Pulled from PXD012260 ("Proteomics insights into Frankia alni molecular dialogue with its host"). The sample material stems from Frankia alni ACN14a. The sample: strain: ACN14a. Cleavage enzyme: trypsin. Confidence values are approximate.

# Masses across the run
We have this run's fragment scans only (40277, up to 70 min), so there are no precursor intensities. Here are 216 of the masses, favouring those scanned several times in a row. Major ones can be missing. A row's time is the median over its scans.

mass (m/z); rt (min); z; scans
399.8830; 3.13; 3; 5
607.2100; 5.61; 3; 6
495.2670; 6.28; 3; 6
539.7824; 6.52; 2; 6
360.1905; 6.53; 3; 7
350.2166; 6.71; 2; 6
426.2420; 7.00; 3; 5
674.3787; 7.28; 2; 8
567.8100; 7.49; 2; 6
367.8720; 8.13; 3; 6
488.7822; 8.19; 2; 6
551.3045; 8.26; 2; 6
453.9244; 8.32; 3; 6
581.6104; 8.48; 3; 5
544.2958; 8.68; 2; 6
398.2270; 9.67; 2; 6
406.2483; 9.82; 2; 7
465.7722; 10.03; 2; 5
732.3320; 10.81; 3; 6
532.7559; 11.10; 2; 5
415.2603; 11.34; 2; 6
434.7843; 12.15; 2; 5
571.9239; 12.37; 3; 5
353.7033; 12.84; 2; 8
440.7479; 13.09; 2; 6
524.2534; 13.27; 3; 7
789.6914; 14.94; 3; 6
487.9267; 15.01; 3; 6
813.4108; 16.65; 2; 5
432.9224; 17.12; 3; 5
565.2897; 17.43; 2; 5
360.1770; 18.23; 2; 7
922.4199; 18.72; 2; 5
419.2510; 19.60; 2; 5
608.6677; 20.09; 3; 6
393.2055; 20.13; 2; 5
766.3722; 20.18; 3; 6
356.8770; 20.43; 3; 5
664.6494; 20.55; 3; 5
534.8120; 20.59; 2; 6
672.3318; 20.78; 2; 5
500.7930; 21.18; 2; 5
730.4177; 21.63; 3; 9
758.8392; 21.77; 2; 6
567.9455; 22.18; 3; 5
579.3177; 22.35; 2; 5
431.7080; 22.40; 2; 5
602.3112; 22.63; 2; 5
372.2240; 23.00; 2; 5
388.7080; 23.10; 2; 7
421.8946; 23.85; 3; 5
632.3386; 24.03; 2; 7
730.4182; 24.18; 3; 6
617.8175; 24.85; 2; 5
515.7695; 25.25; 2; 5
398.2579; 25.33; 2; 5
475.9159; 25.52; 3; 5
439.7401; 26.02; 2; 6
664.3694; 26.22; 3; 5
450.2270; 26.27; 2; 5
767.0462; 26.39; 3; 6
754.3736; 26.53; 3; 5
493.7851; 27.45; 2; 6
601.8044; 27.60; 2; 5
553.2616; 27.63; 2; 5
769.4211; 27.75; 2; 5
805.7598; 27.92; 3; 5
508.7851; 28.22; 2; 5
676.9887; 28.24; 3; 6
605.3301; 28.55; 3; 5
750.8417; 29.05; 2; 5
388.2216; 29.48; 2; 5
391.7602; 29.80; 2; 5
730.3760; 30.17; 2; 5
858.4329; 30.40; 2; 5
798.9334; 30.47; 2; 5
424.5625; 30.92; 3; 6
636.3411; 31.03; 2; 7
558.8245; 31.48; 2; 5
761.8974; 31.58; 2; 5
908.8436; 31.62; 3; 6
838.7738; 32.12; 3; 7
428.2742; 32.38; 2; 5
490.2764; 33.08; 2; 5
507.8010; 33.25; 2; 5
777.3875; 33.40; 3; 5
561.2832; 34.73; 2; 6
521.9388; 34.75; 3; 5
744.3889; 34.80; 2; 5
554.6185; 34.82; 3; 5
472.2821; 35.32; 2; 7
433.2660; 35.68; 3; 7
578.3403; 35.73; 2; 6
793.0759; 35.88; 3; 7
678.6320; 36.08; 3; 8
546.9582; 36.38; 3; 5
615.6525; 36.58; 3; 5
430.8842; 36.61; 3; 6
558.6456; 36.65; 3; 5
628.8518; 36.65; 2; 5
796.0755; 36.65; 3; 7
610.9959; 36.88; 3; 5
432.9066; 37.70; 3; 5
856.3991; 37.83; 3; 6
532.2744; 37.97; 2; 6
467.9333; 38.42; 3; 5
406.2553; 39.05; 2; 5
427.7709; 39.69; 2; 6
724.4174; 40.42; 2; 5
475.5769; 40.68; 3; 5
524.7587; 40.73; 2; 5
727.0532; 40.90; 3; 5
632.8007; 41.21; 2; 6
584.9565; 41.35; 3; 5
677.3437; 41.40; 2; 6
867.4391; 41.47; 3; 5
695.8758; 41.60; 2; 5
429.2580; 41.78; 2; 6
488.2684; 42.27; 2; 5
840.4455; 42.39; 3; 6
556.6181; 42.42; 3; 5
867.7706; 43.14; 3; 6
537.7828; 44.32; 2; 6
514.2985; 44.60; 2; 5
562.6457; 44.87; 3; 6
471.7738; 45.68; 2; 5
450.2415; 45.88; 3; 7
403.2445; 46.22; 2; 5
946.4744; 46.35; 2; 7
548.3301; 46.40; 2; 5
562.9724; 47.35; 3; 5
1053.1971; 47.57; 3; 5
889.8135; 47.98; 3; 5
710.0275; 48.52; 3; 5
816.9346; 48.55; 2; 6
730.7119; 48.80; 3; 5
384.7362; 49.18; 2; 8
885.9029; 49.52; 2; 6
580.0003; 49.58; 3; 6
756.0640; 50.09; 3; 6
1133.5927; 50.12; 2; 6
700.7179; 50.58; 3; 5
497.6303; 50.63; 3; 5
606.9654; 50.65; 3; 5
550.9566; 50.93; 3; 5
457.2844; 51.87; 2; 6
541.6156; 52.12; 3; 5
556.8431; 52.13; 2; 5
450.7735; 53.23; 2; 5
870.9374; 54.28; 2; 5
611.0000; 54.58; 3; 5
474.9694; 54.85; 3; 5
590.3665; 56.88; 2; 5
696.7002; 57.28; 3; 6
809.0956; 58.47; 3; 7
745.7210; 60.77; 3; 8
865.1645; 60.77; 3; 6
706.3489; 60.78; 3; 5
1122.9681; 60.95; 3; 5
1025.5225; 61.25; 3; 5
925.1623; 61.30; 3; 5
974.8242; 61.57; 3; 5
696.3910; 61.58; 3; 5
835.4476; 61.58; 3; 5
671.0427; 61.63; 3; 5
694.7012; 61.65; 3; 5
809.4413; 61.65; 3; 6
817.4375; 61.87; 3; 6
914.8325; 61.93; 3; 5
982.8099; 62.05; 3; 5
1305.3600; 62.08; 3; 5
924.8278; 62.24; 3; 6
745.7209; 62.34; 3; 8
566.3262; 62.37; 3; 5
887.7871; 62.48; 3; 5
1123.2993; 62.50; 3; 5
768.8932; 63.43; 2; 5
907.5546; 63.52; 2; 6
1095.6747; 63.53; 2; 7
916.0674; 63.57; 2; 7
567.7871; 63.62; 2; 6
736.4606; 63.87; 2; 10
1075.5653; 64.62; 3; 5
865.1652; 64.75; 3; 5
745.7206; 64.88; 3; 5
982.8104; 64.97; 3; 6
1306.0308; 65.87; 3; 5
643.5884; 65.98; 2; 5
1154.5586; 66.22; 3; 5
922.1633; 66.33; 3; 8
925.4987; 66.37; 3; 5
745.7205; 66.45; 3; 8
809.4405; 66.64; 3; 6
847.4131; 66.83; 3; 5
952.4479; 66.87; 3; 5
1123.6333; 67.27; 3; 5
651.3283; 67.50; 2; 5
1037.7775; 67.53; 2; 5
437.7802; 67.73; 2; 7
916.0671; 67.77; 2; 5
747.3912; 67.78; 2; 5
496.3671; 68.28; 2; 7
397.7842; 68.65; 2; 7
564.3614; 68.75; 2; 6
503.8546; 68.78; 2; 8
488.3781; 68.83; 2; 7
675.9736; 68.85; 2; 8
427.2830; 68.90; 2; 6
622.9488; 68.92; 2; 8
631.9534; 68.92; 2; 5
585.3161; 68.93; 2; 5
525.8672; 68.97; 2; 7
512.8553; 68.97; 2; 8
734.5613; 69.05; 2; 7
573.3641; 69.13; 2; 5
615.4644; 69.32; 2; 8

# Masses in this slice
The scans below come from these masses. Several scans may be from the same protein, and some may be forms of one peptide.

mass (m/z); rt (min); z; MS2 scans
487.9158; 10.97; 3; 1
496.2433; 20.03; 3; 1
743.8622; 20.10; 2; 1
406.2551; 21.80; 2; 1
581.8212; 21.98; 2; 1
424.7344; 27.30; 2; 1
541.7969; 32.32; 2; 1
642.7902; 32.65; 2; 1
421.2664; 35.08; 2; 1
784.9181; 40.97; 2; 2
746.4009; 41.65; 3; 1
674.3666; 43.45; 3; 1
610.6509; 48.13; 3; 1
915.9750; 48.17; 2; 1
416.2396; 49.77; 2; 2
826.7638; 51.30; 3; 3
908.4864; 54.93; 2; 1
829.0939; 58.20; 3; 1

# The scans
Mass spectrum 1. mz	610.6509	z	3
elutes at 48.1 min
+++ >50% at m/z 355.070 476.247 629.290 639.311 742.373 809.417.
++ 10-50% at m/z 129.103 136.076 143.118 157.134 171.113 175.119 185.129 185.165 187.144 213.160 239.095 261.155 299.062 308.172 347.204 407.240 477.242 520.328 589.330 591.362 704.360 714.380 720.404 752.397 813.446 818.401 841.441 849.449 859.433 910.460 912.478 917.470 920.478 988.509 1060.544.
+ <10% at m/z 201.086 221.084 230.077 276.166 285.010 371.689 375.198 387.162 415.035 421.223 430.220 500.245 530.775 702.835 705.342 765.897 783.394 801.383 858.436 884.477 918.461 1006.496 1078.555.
Matched peaks: 136.08 is immonium Y | 143.12 is a2 | 157.13 is int. LA-CO | 171.11 is b2 | 175.12 is y1 | 185.13 is int. LA | 185.17 is int. VL-CO | 201.09 is int. AE | 213.16 is int. VL | 276.17 is y2 | 308.17 is b3 | 347.20 is y3 | 407.24 is b4 | 476.25 is y4 | 520.33 is b5 | 530.78 is b11-H2O^2 | 591.36 is b6 | 639.31 is y5 | 720.40 is b7 | 742.37 is b14^2 | 752.40 is y6 | 809.42 is y7 | 849.45 is b8 | 910.46 is y8 | 920.48 is b9 | 1060.54 is b11-H2O | 1078.56 is b11
Peptide matches:
1. GIHVLAEEATGLYEATR | 99%
Likely also present: RDDLEIVAVNDLTNNK, charge 3, m/z 610.32; its peaks: 261.16 is y2 | 375.20 is y3 | 387.16 is b3 | 500.25 is b4 | 589.33 is y5 | 629.29 is b5 | 704.36 is y6 | 818.40 is y7 | 841.44 is b7 | 912.48 is b8 | 917.47 is y8 | 988.51 is y9

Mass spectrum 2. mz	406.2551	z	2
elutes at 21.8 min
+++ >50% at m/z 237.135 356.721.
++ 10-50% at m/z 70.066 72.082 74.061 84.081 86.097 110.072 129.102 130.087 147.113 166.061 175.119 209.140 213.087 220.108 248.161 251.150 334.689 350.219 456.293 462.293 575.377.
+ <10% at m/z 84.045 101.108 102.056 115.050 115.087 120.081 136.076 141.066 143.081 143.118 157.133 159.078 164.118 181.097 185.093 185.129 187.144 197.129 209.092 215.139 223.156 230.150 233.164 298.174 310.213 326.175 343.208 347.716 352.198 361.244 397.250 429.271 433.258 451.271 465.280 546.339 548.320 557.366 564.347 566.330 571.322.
Matched peaks: 72.08 is immonium V | 74.06 is immonium T | 84.08 is immonium K-NH3 | 86.10 is immonium L/I | 101.11 is immonium K | 110.07 is immonium H | 129.10 is y1-H2O | 130.09 is y1-NH3 | 147.11 is y1 | 187.14 is int. LT-CO | 197.13 is int. LT-H2O | 209.14 is a2 | 215.14 is int. LT | 223.16 is int. HL-CO | 230.15 is y2-H2O | 237.14 is b2 | 248.16 is y2 | 251.15 is int. HL | 347.72 is y6-H2O^2 | 350.22 is b3 | 352.20 is int. HLT | 356.72 is y6^2 | 361.24 is y3 | 397.25 is p-H2O^2 | 429.27 is int. LTLT | 433.26 is b4-H2O | 451.27 is b4 | 462.29 is y4 | 465.28 is int. HLTL | 546.34 is b5-H2O | 557.37 is y5-H2O | 564.35 is b5 | 575.38 is y5
Peptide matches:
1. VHLTLTK | 99%

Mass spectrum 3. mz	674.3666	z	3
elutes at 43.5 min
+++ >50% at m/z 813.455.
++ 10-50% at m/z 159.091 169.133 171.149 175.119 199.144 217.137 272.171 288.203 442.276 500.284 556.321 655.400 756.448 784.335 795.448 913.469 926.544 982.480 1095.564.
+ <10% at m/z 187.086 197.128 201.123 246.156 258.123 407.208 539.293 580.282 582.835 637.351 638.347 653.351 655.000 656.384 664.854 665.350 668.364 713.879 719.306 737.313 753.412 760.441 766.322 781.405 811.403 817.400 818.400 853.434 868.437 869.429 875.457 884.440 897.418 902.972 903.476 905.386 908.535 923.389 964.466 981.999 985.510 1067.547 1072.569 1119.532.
Matched peaks: 169.13 is int. PV-CO | 171.15 is a2 | 175.12 is y1 | 197.13 is int. PV | 199.14 is b2 | 201.12 is int. TV | 246.16 is y2 | 442.28 is y4 | 539.29 is y5-NH3 | 556.32 is y5 | 653.35 is b6 | 668.36 is p-H2O^3 | 753.41 is y14^2 | 781.41 is b7 | 795.45 is y8-H2O | 813.46 is y8 | 868.44 is b8 | 902.97 is y17-H2O^2 | 903.48 is y17-NH3^2 | 908.54 is y9-H2O | 926.54 is y9 | 964.47 is b9-H2O | 982.48 is b9 | 1095.56 is b10
Peptide matches:
1. VVSMVHQSNILGTVNPVAR | 90%

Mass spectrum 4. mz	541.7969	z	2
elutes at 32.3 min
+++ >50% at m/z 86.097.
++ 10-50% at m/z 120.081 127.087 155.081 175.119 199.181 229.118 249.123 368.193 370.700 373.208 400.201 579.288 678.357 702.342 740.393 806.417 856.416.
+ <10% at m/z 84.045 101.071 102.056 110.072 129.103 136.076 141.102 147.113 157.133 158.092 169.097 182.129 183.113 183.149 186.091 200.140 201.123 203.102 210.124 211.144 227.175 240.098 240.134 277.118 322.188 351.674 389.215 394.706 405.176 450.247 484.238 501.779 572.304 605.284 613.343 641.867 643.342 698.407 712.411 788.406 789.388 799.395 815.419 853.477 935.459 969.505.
Matched peaks: 86.10 is immonium L/I | 127.09 is int. GP-CO | 155.08 is int. GP | 158.09 is y1-NH3 | 175.12 is y1 | 199.18 is a2 | 227.18 is b2 | 351.67 is y6^2 | 389.22 is y3 | 400.20 is y7^2 | 605.28 is y5 | 702.34 is y6 | 799.40 is y7 | 856.42 is y8 | 969.51 is y9
Peptide matches:
1. IIGPPTDVDR | 99%

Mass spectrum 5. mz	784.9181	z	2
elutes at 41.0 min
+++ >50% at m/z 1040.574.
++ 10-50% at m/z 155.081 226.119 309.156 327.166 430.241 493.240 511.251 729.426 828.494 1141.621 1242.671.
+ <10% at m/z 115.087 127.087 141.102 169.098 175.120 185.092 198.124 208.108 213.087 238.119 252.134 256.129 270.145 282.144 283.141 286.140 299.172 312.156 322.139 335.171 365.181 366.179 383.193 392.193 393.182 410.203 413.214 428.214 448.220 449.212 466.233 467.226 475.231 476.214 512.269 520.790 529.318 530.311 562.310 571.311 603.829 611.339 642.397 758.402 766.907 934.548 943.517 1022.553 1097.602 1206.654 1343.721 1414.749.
Matched peaks: 127.09 is a2 | 141.10 is int. PA-CO | 155.08 is b2 | 169.10 is int. PA | 175.12 is y1 | 185.09 is int. PD-CO | 198.12 is a3 | 208.11 is b3-H2O | 213.09 is int. PD | 226.12 is b3 | 238.12 is int. PTG-H2O | 252.13 is int. PAT-H2O | 256.13 is int. PTG | 270.15 is int. PAT | 299.17 is a4 | 309.16 is b4-H2O | 312.16 is int. PDV | 327.17 is b4 | 410.20 is b5-H2O | 413.21 is y4-NH3 | 428.21 is b5 | 430.24 is y4 | 511.25 is b6-H2O | 512.27 is int. PDVSI | 520.79 is y10^2 | 562.31 is y11-H2O^2 | 571.31 is y11^2 | 611.34 is int. PDVSIV | 642.40 is y6 | 729.43 is y7 | 828.49 is y8 | 943.52 is y9 | 1040.57 is y10 | 1141.62 is y11 | 1242.67 is y12 | 1343.72 is y13 | 1414.75 is y14
Peptide matches:
1. GPATTTPDVSIVPTGR | 99%

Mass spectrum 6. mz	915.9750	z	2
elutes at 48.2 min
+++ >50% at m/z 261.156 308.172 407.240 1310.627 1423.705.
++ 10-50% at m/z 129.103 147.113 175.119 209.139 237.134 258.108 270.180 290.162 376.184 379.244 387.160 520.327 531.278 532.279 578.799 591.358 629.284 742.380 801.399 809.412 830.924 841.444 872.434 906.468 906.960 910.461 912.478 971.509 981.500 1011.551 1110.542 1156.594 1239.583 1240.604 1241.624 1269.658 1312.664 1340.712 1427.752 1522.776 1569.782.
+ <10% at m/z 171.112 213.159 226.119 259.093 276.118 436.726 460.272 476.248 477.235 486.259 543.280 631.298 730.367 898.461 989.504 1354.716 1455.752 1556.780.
Matched peaks: 171.11 is b2 | 175.12 is y1 | 209.14 is int. HV-CO | 213.16 is int. VL | 237.13 is int. HV | 259.09 is int. EE | 290.16 is b3-H2O | 308.17 is b3 | 379.24 is a4 | 407.24 is b4 | 476.25 is y4 | 477.24 is int. LYEA | 520.33 is b5 | 591.36 is b6 | 742.38 is b14^2 | 809.41 is y7 | 906.47 is p-H2O^2 | 906.96 is p-NH3^2 | 910.46 is y8 | 981.50 is y9 | 1110.54 is y10 | 1239.58 is y11 | 1310.63 is y12 | 1423.71 is y13 | 1522.78 is y14
Peptide matches:
1. GIHVLAEEATGLYEATR selected as M+1 | 99%

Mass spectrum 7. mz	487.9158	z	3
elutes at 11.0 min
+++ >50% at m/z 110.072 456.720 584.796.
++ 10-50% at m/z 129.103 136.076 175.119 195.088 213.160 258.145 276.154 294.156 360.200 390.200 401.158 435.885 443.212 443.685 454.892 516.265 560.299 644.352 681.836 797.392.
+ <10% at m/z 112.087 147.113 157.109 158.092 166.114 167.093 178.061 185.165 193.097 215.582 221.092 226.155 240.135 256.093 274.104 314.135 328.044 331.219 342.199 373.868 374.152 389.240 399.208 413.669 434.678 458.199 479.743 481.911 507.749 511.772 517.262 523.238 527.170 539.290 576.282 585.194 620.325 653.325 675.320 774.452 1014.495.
Matched peaks: 110.07 is immonium H | 112.09 is immonium R-NH3 | 129.10 is a2 | 157.11 is y1-H2O | 158.09 is y1-NH3 | 175.12 is y1 | 294.16 is b3 | 390.20 is y9^3 | 435.89 is y10^3 | 454.89 is y11^3 | 481.91 is p-H2O^3 | 516.27 is y8^2 | 576.28 is y9-NH3^2 | 584.80 is y9^2 | 644.35 is y5 | 653.33 is y10^2 | 681.84 is y11^2
Peptide matches:
1. VGHHC(+57.02)ARPVC(+57.02)LR | 99%

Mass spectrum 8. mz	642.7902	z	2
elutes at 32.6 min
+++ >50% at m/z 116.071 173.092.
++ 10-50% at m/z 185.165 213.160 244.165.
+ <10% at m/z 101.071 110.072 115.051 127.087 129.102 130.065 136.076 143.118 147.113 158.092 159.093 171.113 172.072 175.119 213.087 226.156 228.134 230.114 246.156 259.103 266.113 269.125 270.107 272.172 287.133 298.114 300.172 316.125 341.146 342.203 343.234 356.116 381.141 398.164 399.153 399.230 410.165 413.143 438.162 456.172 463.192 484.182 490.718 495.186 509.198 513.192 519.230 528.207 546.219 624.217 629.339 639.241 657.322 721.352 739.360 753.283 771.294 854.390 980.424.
Matched peaks: 115.05 is int. GG | 116.07 is y1 | 172.07 is int. GGG | 173.09 is y2 | 185.17 is a2 | 213.09 is int. PD | 213.16 is b2 | 230.11 is y3 | 259.10 is int. GSGG | 269.13 is y4-H2O | 270.11 is int. GPD | 287.13 is y4 | 341.15 is int. PDGA | 342.20 is b3 | 399.15 is int. EGPD | 456.17 is int. PDGAD | 513.19 is int. PDGADG | 528.21 is y7-H2O | 546.22 is y7 | 721.35 is b8-H2O | 739.36 is b8 | 771.29 is y10-H2O | 854.39 is b9 | 980.42 is b11-H2O
Peptide matches:
1. VLEGPDGADGSGGGP | 99%

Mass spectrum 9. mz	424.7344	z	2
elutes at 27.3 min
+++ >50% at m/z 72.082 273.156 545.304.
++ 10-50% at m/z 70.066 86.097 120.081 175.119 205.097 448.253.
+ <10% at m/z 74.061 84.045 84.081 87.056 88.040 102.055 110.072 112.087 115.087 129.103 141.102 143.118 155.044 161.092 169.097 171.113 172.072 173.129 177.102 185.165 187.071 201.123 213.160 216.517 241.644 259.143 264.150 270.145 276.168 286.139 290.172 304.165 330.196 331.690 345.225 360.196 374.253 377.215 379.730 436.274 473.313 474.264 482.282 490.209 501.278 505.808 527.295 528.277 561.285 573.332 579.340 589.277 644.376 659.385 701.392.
Matched peaks: 70.07 is immonium P | 72.08 is immonium V | 74.06 is immonium T | 112.09 is immonium R-NH3 | 120.08 is immonium F | 141.10 is int. PA-CO | 169.10 is int. PA | 175.12 is y1 | 177.10 is a2 | 205.10 is b2 | 259.14 is y2-NH3 | 264.15 is y5-H2O^2 | 270.15 is int. PAT | 273.16 is y5^2 | 276.17 is y2 | 304.17 is b3 | 377.22 is y3 | 448.25 is y4 | 527.30 is y5-H2O | 528.28 is y5-NH3 | 545.30 is y5 | 644.38 is y6 | 701.39 is y7
Peptide matches:
1. FGVPATTR | 99%

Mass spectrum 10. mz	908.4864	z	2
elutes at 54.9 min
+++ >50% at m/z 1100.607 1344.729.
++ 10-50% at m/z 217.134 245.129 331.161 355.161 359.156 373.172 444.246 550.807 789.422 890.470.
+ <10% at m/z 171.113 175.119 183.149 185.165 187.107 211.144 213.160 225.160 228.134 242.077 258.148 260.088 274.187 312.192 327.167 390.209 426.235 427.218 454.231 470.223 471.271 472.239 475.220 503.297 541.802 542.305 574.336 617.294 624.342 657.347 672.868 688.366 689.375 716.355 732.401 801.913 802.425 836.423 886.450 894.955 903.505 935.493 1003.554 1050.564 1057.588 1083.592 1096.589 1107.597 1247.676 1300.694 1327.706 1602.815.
Matched peaks: 171.11 is b2 | 175.12 is y1 | 183.15 is int. PL-CO | 211.14 is int. PL | 217.13 is int. PF-CO | 242.08 is int. GSD-H2O | 245.13 is int. PF | 258.15 is b3 | 260.09 is int. GSD | 312.19 is int. PLT | 355.16 is b4-H2O | 359.16 is int. GSDV | 373.17 is b4 | 390.21 is y4 | 426.24 is int. PLTGG | 444.25 is a5 | 454.23 is b5-H2O | 472.24 is b5 | 503.30 is y5 | 541.80 is y12-H2O^2 | 542.31 is y12-H2O^2 13C | 550.81 is y12^2 | 574.34 is y6 | 624.34 is y13^2 | 672.87 is y14^2 | 732.40 is y8 | 789.42 is y9 | 890.47 is y10 | 1003.55 is y11 | 1100.61 is y12 | 1247.68 is y13 | 1327.71 is y14-NH3 | 1344.73 is y14
Peptide matches:
1. LGSDVPFPLTGGTALGTGR | 99%

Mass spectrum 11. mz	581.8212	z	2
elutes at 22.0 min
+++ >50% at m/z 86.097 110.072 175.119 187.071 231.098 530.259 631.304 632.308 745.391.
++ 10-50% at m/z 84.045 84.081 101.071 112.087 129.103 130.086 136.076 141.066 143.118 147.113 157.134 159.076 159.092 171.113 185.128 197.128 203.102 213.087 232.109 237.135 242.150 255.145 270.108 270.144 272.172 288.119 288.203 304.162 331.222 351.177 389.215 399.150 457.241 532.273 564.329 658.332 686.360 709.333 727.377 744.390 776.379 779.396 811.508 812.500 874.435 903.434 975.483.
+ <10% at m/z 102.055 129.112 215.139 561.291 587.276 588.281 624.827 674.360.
Matched peaks: 112.09 is immonium R-NH3 | 129.11 is immonium R | 143.12 is a2 | 171.11 is b2 | 175.12 is y1 | 242.15 is b3 | 331.22 is y2 | 389.22 is b4 | 658.33 is y6-NH3
Peptide matches:
1. VAAFVGATDRR | 65%
Likely also present: GETELTPEER, charge 2, m/z 580.78; its peaks: 187.07 is b2 | 288.12 is b3 | 304.16 is y2 | 530.26 is y4 | 631.30 is y5 | 744.39 is y6

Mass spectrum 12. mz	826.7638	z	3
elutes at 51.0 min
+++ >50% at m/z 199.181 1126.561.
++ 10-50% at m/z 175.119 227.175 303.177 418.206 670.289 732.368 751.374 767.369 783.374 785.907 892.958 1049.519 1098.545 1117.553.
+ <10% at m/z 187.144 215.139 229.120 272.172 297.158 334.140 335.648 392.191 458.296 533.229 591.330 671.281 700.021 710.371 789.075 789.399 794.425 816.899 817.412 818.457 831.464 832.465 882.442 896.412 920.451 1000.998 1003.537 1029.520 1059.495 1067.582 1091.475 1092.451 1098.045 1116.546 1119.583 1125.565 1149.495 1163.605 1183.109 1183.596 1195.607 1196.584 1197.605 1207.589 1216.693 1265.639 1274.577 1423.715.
Relative to scan 4, this peptide measures about 1395.69 Da heavier. Shared peaks include scan 4's b2 and y1. Moved by the same mass, divided by the ion's charge: that scan's y6^2 to 1049.52 (y20^2 here), y7^2 to 1098.05 (y21^2 here).
Matched peaks: 175.12 is y1 | 199.18 is a2 | 227.18 is b2 | 303.18 is y3 | 335.65 is y6^2 | 392.19 is y7^2 | 418.21 is y4 | 533.23 is y5 | 670.29 is y6 | 732.37 is y21^3 | 751.37 is y22^3 | 783.37 is y7 | 785.91 is y15^2 | 882.44 is y8 | 892.96 is y17^2 | 1001.00 is y19^2 | 1029.52 is y9 | 1049.52 is y20^2 | 1098.05 is y21^2 | 1098.55 is y10-H2O | 1116.55 is y10 | 1117.55 is y22-H2O^2 | 1126.56 is y22^2 | 1183.11 is y23^2
Peptide matches:
1. IIGPPTDVDRGGAISFVLHDDAGR | 99%

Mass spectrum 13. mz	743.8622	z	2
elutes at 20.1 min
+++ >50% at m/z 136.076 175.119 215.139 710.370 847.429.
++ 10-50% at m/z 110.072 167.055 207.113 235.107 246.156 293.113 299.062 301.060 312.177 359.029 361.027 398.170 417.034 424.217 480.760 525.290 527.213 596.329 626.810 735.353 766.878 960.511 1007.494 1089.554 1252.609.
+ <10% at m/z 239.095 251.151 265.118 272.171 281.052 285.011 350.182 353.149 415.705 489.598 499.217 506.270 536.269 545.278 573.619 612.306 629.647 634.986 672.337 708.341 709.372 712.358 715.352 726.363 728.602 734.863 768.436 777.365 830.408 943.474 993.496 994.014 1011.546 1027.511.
Matched peaks: 110.07 is immonium H | 136.08 is immonium Y | 175.12 is y1 | 207.11 is a2 | 235.11 is b2 | 251.15 is int. LH | 265.12 is int. YE-CO | 293.11 is int. YE | 312.18 is y2 | 398.17 is b3 | 415.71 is y7-NH3^2 | 424.22 is y7^2 | 480.76 is y8^2 | 499.22 is a4 | 525.29 is y4 | 527.21 is b4 | 536.27 is y9-H2O^2 | 545.28 is y9^2 | 596.33 is y5 | 626.81 is y10^2 | 708.34 is y11^2 | 710.37 is y6 | 734.86 is p-H2O^2 | 735.35 is p-NH3^2 | 777.37 is b6 | 830.41 is y7-NH3 | 847.43 is y7 | 943.47 is y8-NH3 | 960.51 is y8 | 1089.55 is y9 | 1252.61 is y10
Peptide matches:
1. AYYELHNANVHR | 99%

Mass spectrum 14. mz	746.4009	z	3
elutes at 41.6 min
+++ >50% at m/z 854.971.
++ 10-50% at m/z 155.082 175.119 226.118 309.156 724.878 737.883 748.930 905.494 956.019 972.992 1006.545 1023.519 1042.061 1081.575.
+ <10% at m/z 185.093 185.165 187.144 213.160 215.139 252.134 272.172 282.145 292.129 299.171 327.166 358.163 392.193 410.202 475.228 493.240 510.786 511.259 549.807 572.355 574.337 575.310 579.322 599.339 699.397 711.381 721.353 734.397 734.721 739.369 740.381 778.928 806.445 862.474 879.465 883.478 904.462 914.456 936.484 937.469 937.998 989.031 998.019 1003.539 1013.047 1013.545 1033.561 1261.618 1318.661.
Relative to scan 5, this peptide measures about 668.36 Da heavier. Recurring here: scan 5's b2, b3, b4 and y1. Moved by the same mass, divided by the ion's charge: scan 5's y10^2 to 854.97 (y16^2 here), y11^2 to 905.49 (y17^2 here).
Matched peaks: 155.08 is b2 | 175.12 is y1 | 185.17 is int. IV-CO | 213.16 is int. IV | 226.12 is b3 | 299.17 is a4 | 309.16 is b4-H2O | 327.17 is b4 | 410.20 is b5-H2O | 549.81 is y10^2 | 572.36 is y5 | 599.34 is y11^2 | 699.40 is y13^2 | 748.93 is y14^2 | 806.45 is y15^2 | 854.97 is y16^2 | 883.48 is y8-NH3 | 905.49 is y17^2 | 956.02 is y18^2 | 1006.55 is y19^2 | 1042.06 is y20^2 | 1081.58 is y10-NH3
Peptide matches:
1. GPATTTPDVSIVPTGRDNIAVR | 99%

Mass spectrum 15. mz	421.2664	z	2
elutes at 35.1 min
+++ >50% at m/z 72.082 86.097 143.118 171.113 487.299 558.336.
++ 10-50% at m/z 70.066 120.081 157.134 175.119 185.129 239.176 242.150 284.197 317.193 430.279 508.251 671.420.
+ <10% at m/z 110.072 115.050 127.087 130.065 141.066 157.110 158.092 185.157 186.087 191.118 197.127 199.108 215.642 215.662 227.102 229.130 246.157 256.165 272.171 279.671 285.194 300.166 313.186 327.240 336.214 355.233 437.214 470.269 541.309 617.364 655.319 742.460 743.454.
Matched peaks: 72.08 is immonium V | 86.10 is immonium L/I | 143.12 is a2 | 157.11 is y1-H2O | 157.13 is int. AL-CO | 158.09 is y1-NH3 | 171.11 is b2 | 175.12 is y1 | 185.13 is int. AL | 215.64 is y4^2 | 229.13 is y2-NH3 | 242.15 is int. LAG | 246.16 is y2 | 256.17 is int. ALA | 279.67 is y6^2 | 284.20 is b3 | 300.17 is y3-NH3 | 313.19 is int. ALAG | 317.19 is y3 | 327.24 is a4 | 336.21 is y7^2 | 355.23 is b4 | 430.28 is y4 | 470.27 is y5-NH3 | 487.30 is y5 | 541.31 is y6-NH3 | 558.34 is y6 | 671.42 is y7 | 742.46 is y8
Peptide matches:
1. VALAGLAAR | 99%

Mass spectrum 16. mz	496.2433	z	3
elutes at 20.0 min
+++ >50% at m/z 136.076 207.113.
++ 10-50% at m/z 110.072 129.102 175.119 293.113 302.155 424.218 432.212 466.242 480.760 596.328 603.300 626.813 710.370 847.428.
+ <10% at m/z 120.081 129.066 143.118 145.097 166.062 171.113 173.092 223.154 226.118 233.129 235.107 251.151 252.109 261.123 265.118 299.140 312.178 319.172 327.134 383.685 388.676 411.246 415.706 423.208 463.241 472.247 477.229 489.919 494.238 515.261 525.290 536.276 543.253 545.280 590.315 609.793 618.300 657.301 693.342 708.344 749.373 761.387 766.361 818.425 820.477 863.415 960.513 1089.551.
The same neutral mass as scan 13, at another charge and at about the same time. Recurring here: scan 13's y7, y7^2, y8, y8^2, y9, y9^2, y10^2 and y11^2.
Matched peaks: 110.07 is immonium H | 136.08 is immonium Y | 175.12 is y1 | 207.11 is a2 | 223.15 is int. LH-CO | 235.11 is b2 | 251.15 is int. LH | 252.11 is int. HN | 265.12 is int. YE-CO | 293.11 is int. YE | 299.14 is int. YY-CO | 312.18 is y2 | 327.13 is int. YY | 411.25 is y3 | 415.71 is y7-NH3^2 | 424.22 is y7^2 | 472.25 is y8-NH3^2 | 480.76 is y8^2 | 494.24 is int. ELHN | 525.29 is y4 | 536.28 is y9-H2O^2 | 543.25 is int. YELH | 545.28 is y9^2 | 596.33 is y5 | 618.30 is y10-NH3^2 | 626.81 is y10^2 | 693.34 is y6-NH3 | 708.34 is y11^2 | 710.37 is y6 | 847.43 is y7 | 960.51 is y8 | 1089.55 is y9
Peptide matches:
1. AYYELHNANVHR | 99%

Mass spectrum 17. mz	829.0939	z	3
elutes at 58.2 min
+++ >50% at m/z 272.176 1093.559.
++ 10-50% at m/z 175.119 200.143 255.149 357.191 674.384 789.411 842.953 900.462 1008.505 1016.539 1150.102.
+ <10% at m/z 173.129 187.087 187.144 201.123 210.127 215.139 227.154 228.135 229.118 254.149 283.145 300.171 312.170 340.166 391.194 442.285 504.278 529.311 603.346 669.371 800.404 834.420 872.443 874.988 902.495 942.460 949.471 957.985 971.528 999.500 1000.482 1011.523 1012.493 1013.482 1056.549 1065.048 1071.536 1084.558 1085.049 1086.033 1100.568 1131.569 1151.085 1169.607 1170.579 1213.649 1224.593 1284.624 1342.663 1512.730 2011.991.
Matched peaks: 175.12 is y1 | 187.14 is int. LT-CO | 201.12 is int. LD-CO | 215.14 is int. LT | 228.14 is int. LN | 229.12 is int. LD | 272.18 is a2 | 300.17 is b2 | 357.19 is b3 | 391.19 is y3 | 504.28 is y4 | 603.35 is y5 | 674.38 is y6 | 789.41 is y7 | 842.95 is y15^2 | 900.46 is y16^2 | 902.50 is y8 | 949.47 is y17-NH3^2 | 957.99 is y17^2 | 1008.51 is y18^2 | 1016.54 is y9 | 1065.05 is y19^2 | 1084.56 is y20-H2O^2 | 1085.05 is y20-NH3^2 | 1093.56 is y20^2 | 1131.57 is y10 | 1150.10 is y21^2 | 1224.59 is b11-NH3
Peptide matches:
1. WIGLTDDGRLNLDNLDAVITDR | 99%

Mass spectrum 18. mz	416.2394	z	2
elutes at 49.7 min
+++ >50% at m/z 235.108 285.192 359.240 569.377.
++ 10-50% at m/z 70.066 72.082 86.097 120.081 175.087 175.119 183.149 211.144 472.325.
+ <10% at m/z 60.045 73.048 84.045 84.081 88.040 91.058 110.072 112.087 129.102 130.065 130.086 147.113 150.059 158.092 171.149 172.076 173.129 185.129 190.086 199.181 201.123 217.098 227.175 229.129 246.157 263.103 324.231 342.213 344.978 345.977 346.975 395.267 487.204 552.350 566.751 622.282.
Matched peaks: 70.07 is immonium P | 86.10 is immonium L/I | 88.04 is a1 | 112.09 is immonium R-NH3 | 120.08 is immonium F | 158.09 is y1-NH3 | 175.12 is y1 | 183.15 is int. PI-CO | 185.13 is int. LA | 199.18 is int. IL-CO | 211.14 is int. PI | 227.18 is int. IL | 229.13 is y2-NH3 | 235.11 is a2 | 246.16 is y2 | 263.10 is b2 | 285.19 is y5^2 | 342.21 is y3-NH3 | 359.24 is y3 | 395.27 is int. PILA | 472.33 is y4 | 552.35 is y5-NH3 | 569.38 is y5
Peptide matches:
1. DFPILAR | 99%

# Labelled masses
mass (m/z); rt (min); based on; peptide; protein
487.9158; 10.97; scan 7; VGHHC(+57.02)ARPVC(+57.02)LR; csdB
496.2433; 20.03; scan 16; AYYELHNANVHR; csdB
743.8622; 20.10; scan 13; AYYELHNANVHR; csdB
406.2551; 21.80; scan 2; VHLTLTK; ispE
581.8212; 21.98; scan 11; VAAFVGATDRR (uncertain); csdB, if the peptide is right
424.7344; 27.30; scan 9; FGVPATTR; csdB
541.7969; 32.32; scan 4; IIGPPTDVDR; csdB
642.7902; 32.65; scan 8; VLEGPDGADGSGGGP; ispE
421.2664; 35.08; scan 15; VALAGLAAR; ispE
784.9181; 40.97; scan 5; GPATTTPDVSIVPTGR; ispE
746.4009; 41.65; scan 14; GPATTTPDVSIVPTGRDNIAVR; ispE
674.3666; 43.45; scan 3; VVSMVHQSNILGTVNPVAR; csdB
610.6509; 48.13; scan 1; GIHVLAEEATGLYEATR; csdB
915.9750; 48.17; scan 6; GIHVLAEEATGLYEATR selected as M+1; csdB
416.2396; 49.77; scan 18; DFPILAR; csdB
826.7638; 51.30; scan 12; IIGPPTDVDRGGAISFVLHDDAGR; csdB
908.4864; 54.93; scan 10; LGSDVPFPLTGGTALGTGR; ispE
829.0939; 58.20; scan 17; WIGLTDDGRLNLDNLDAVITDR; csdB

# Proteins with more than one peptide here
- Scans 1, 3, 4, 6, 7, 9, 12, 13, 16, 17 and 18: 9 peptides of Cysteine desulfurase (csdB, Q0RH33). These scans cover residues 32-38, 67-95, 175-196, 199-217, 356-379 and 399-418 of its 446 residues. Scan 11 may belong here too.
- Scans 2, 5, 8, 10, 14 and 15: 6 peptides of 4-diphosphocytidyl-2-C-methyl-D-erythritol kinase (ispE, Q0RCC7). These scans cover residues 97-118, 134-140, 173-200 and 344-358 of its 358 residues.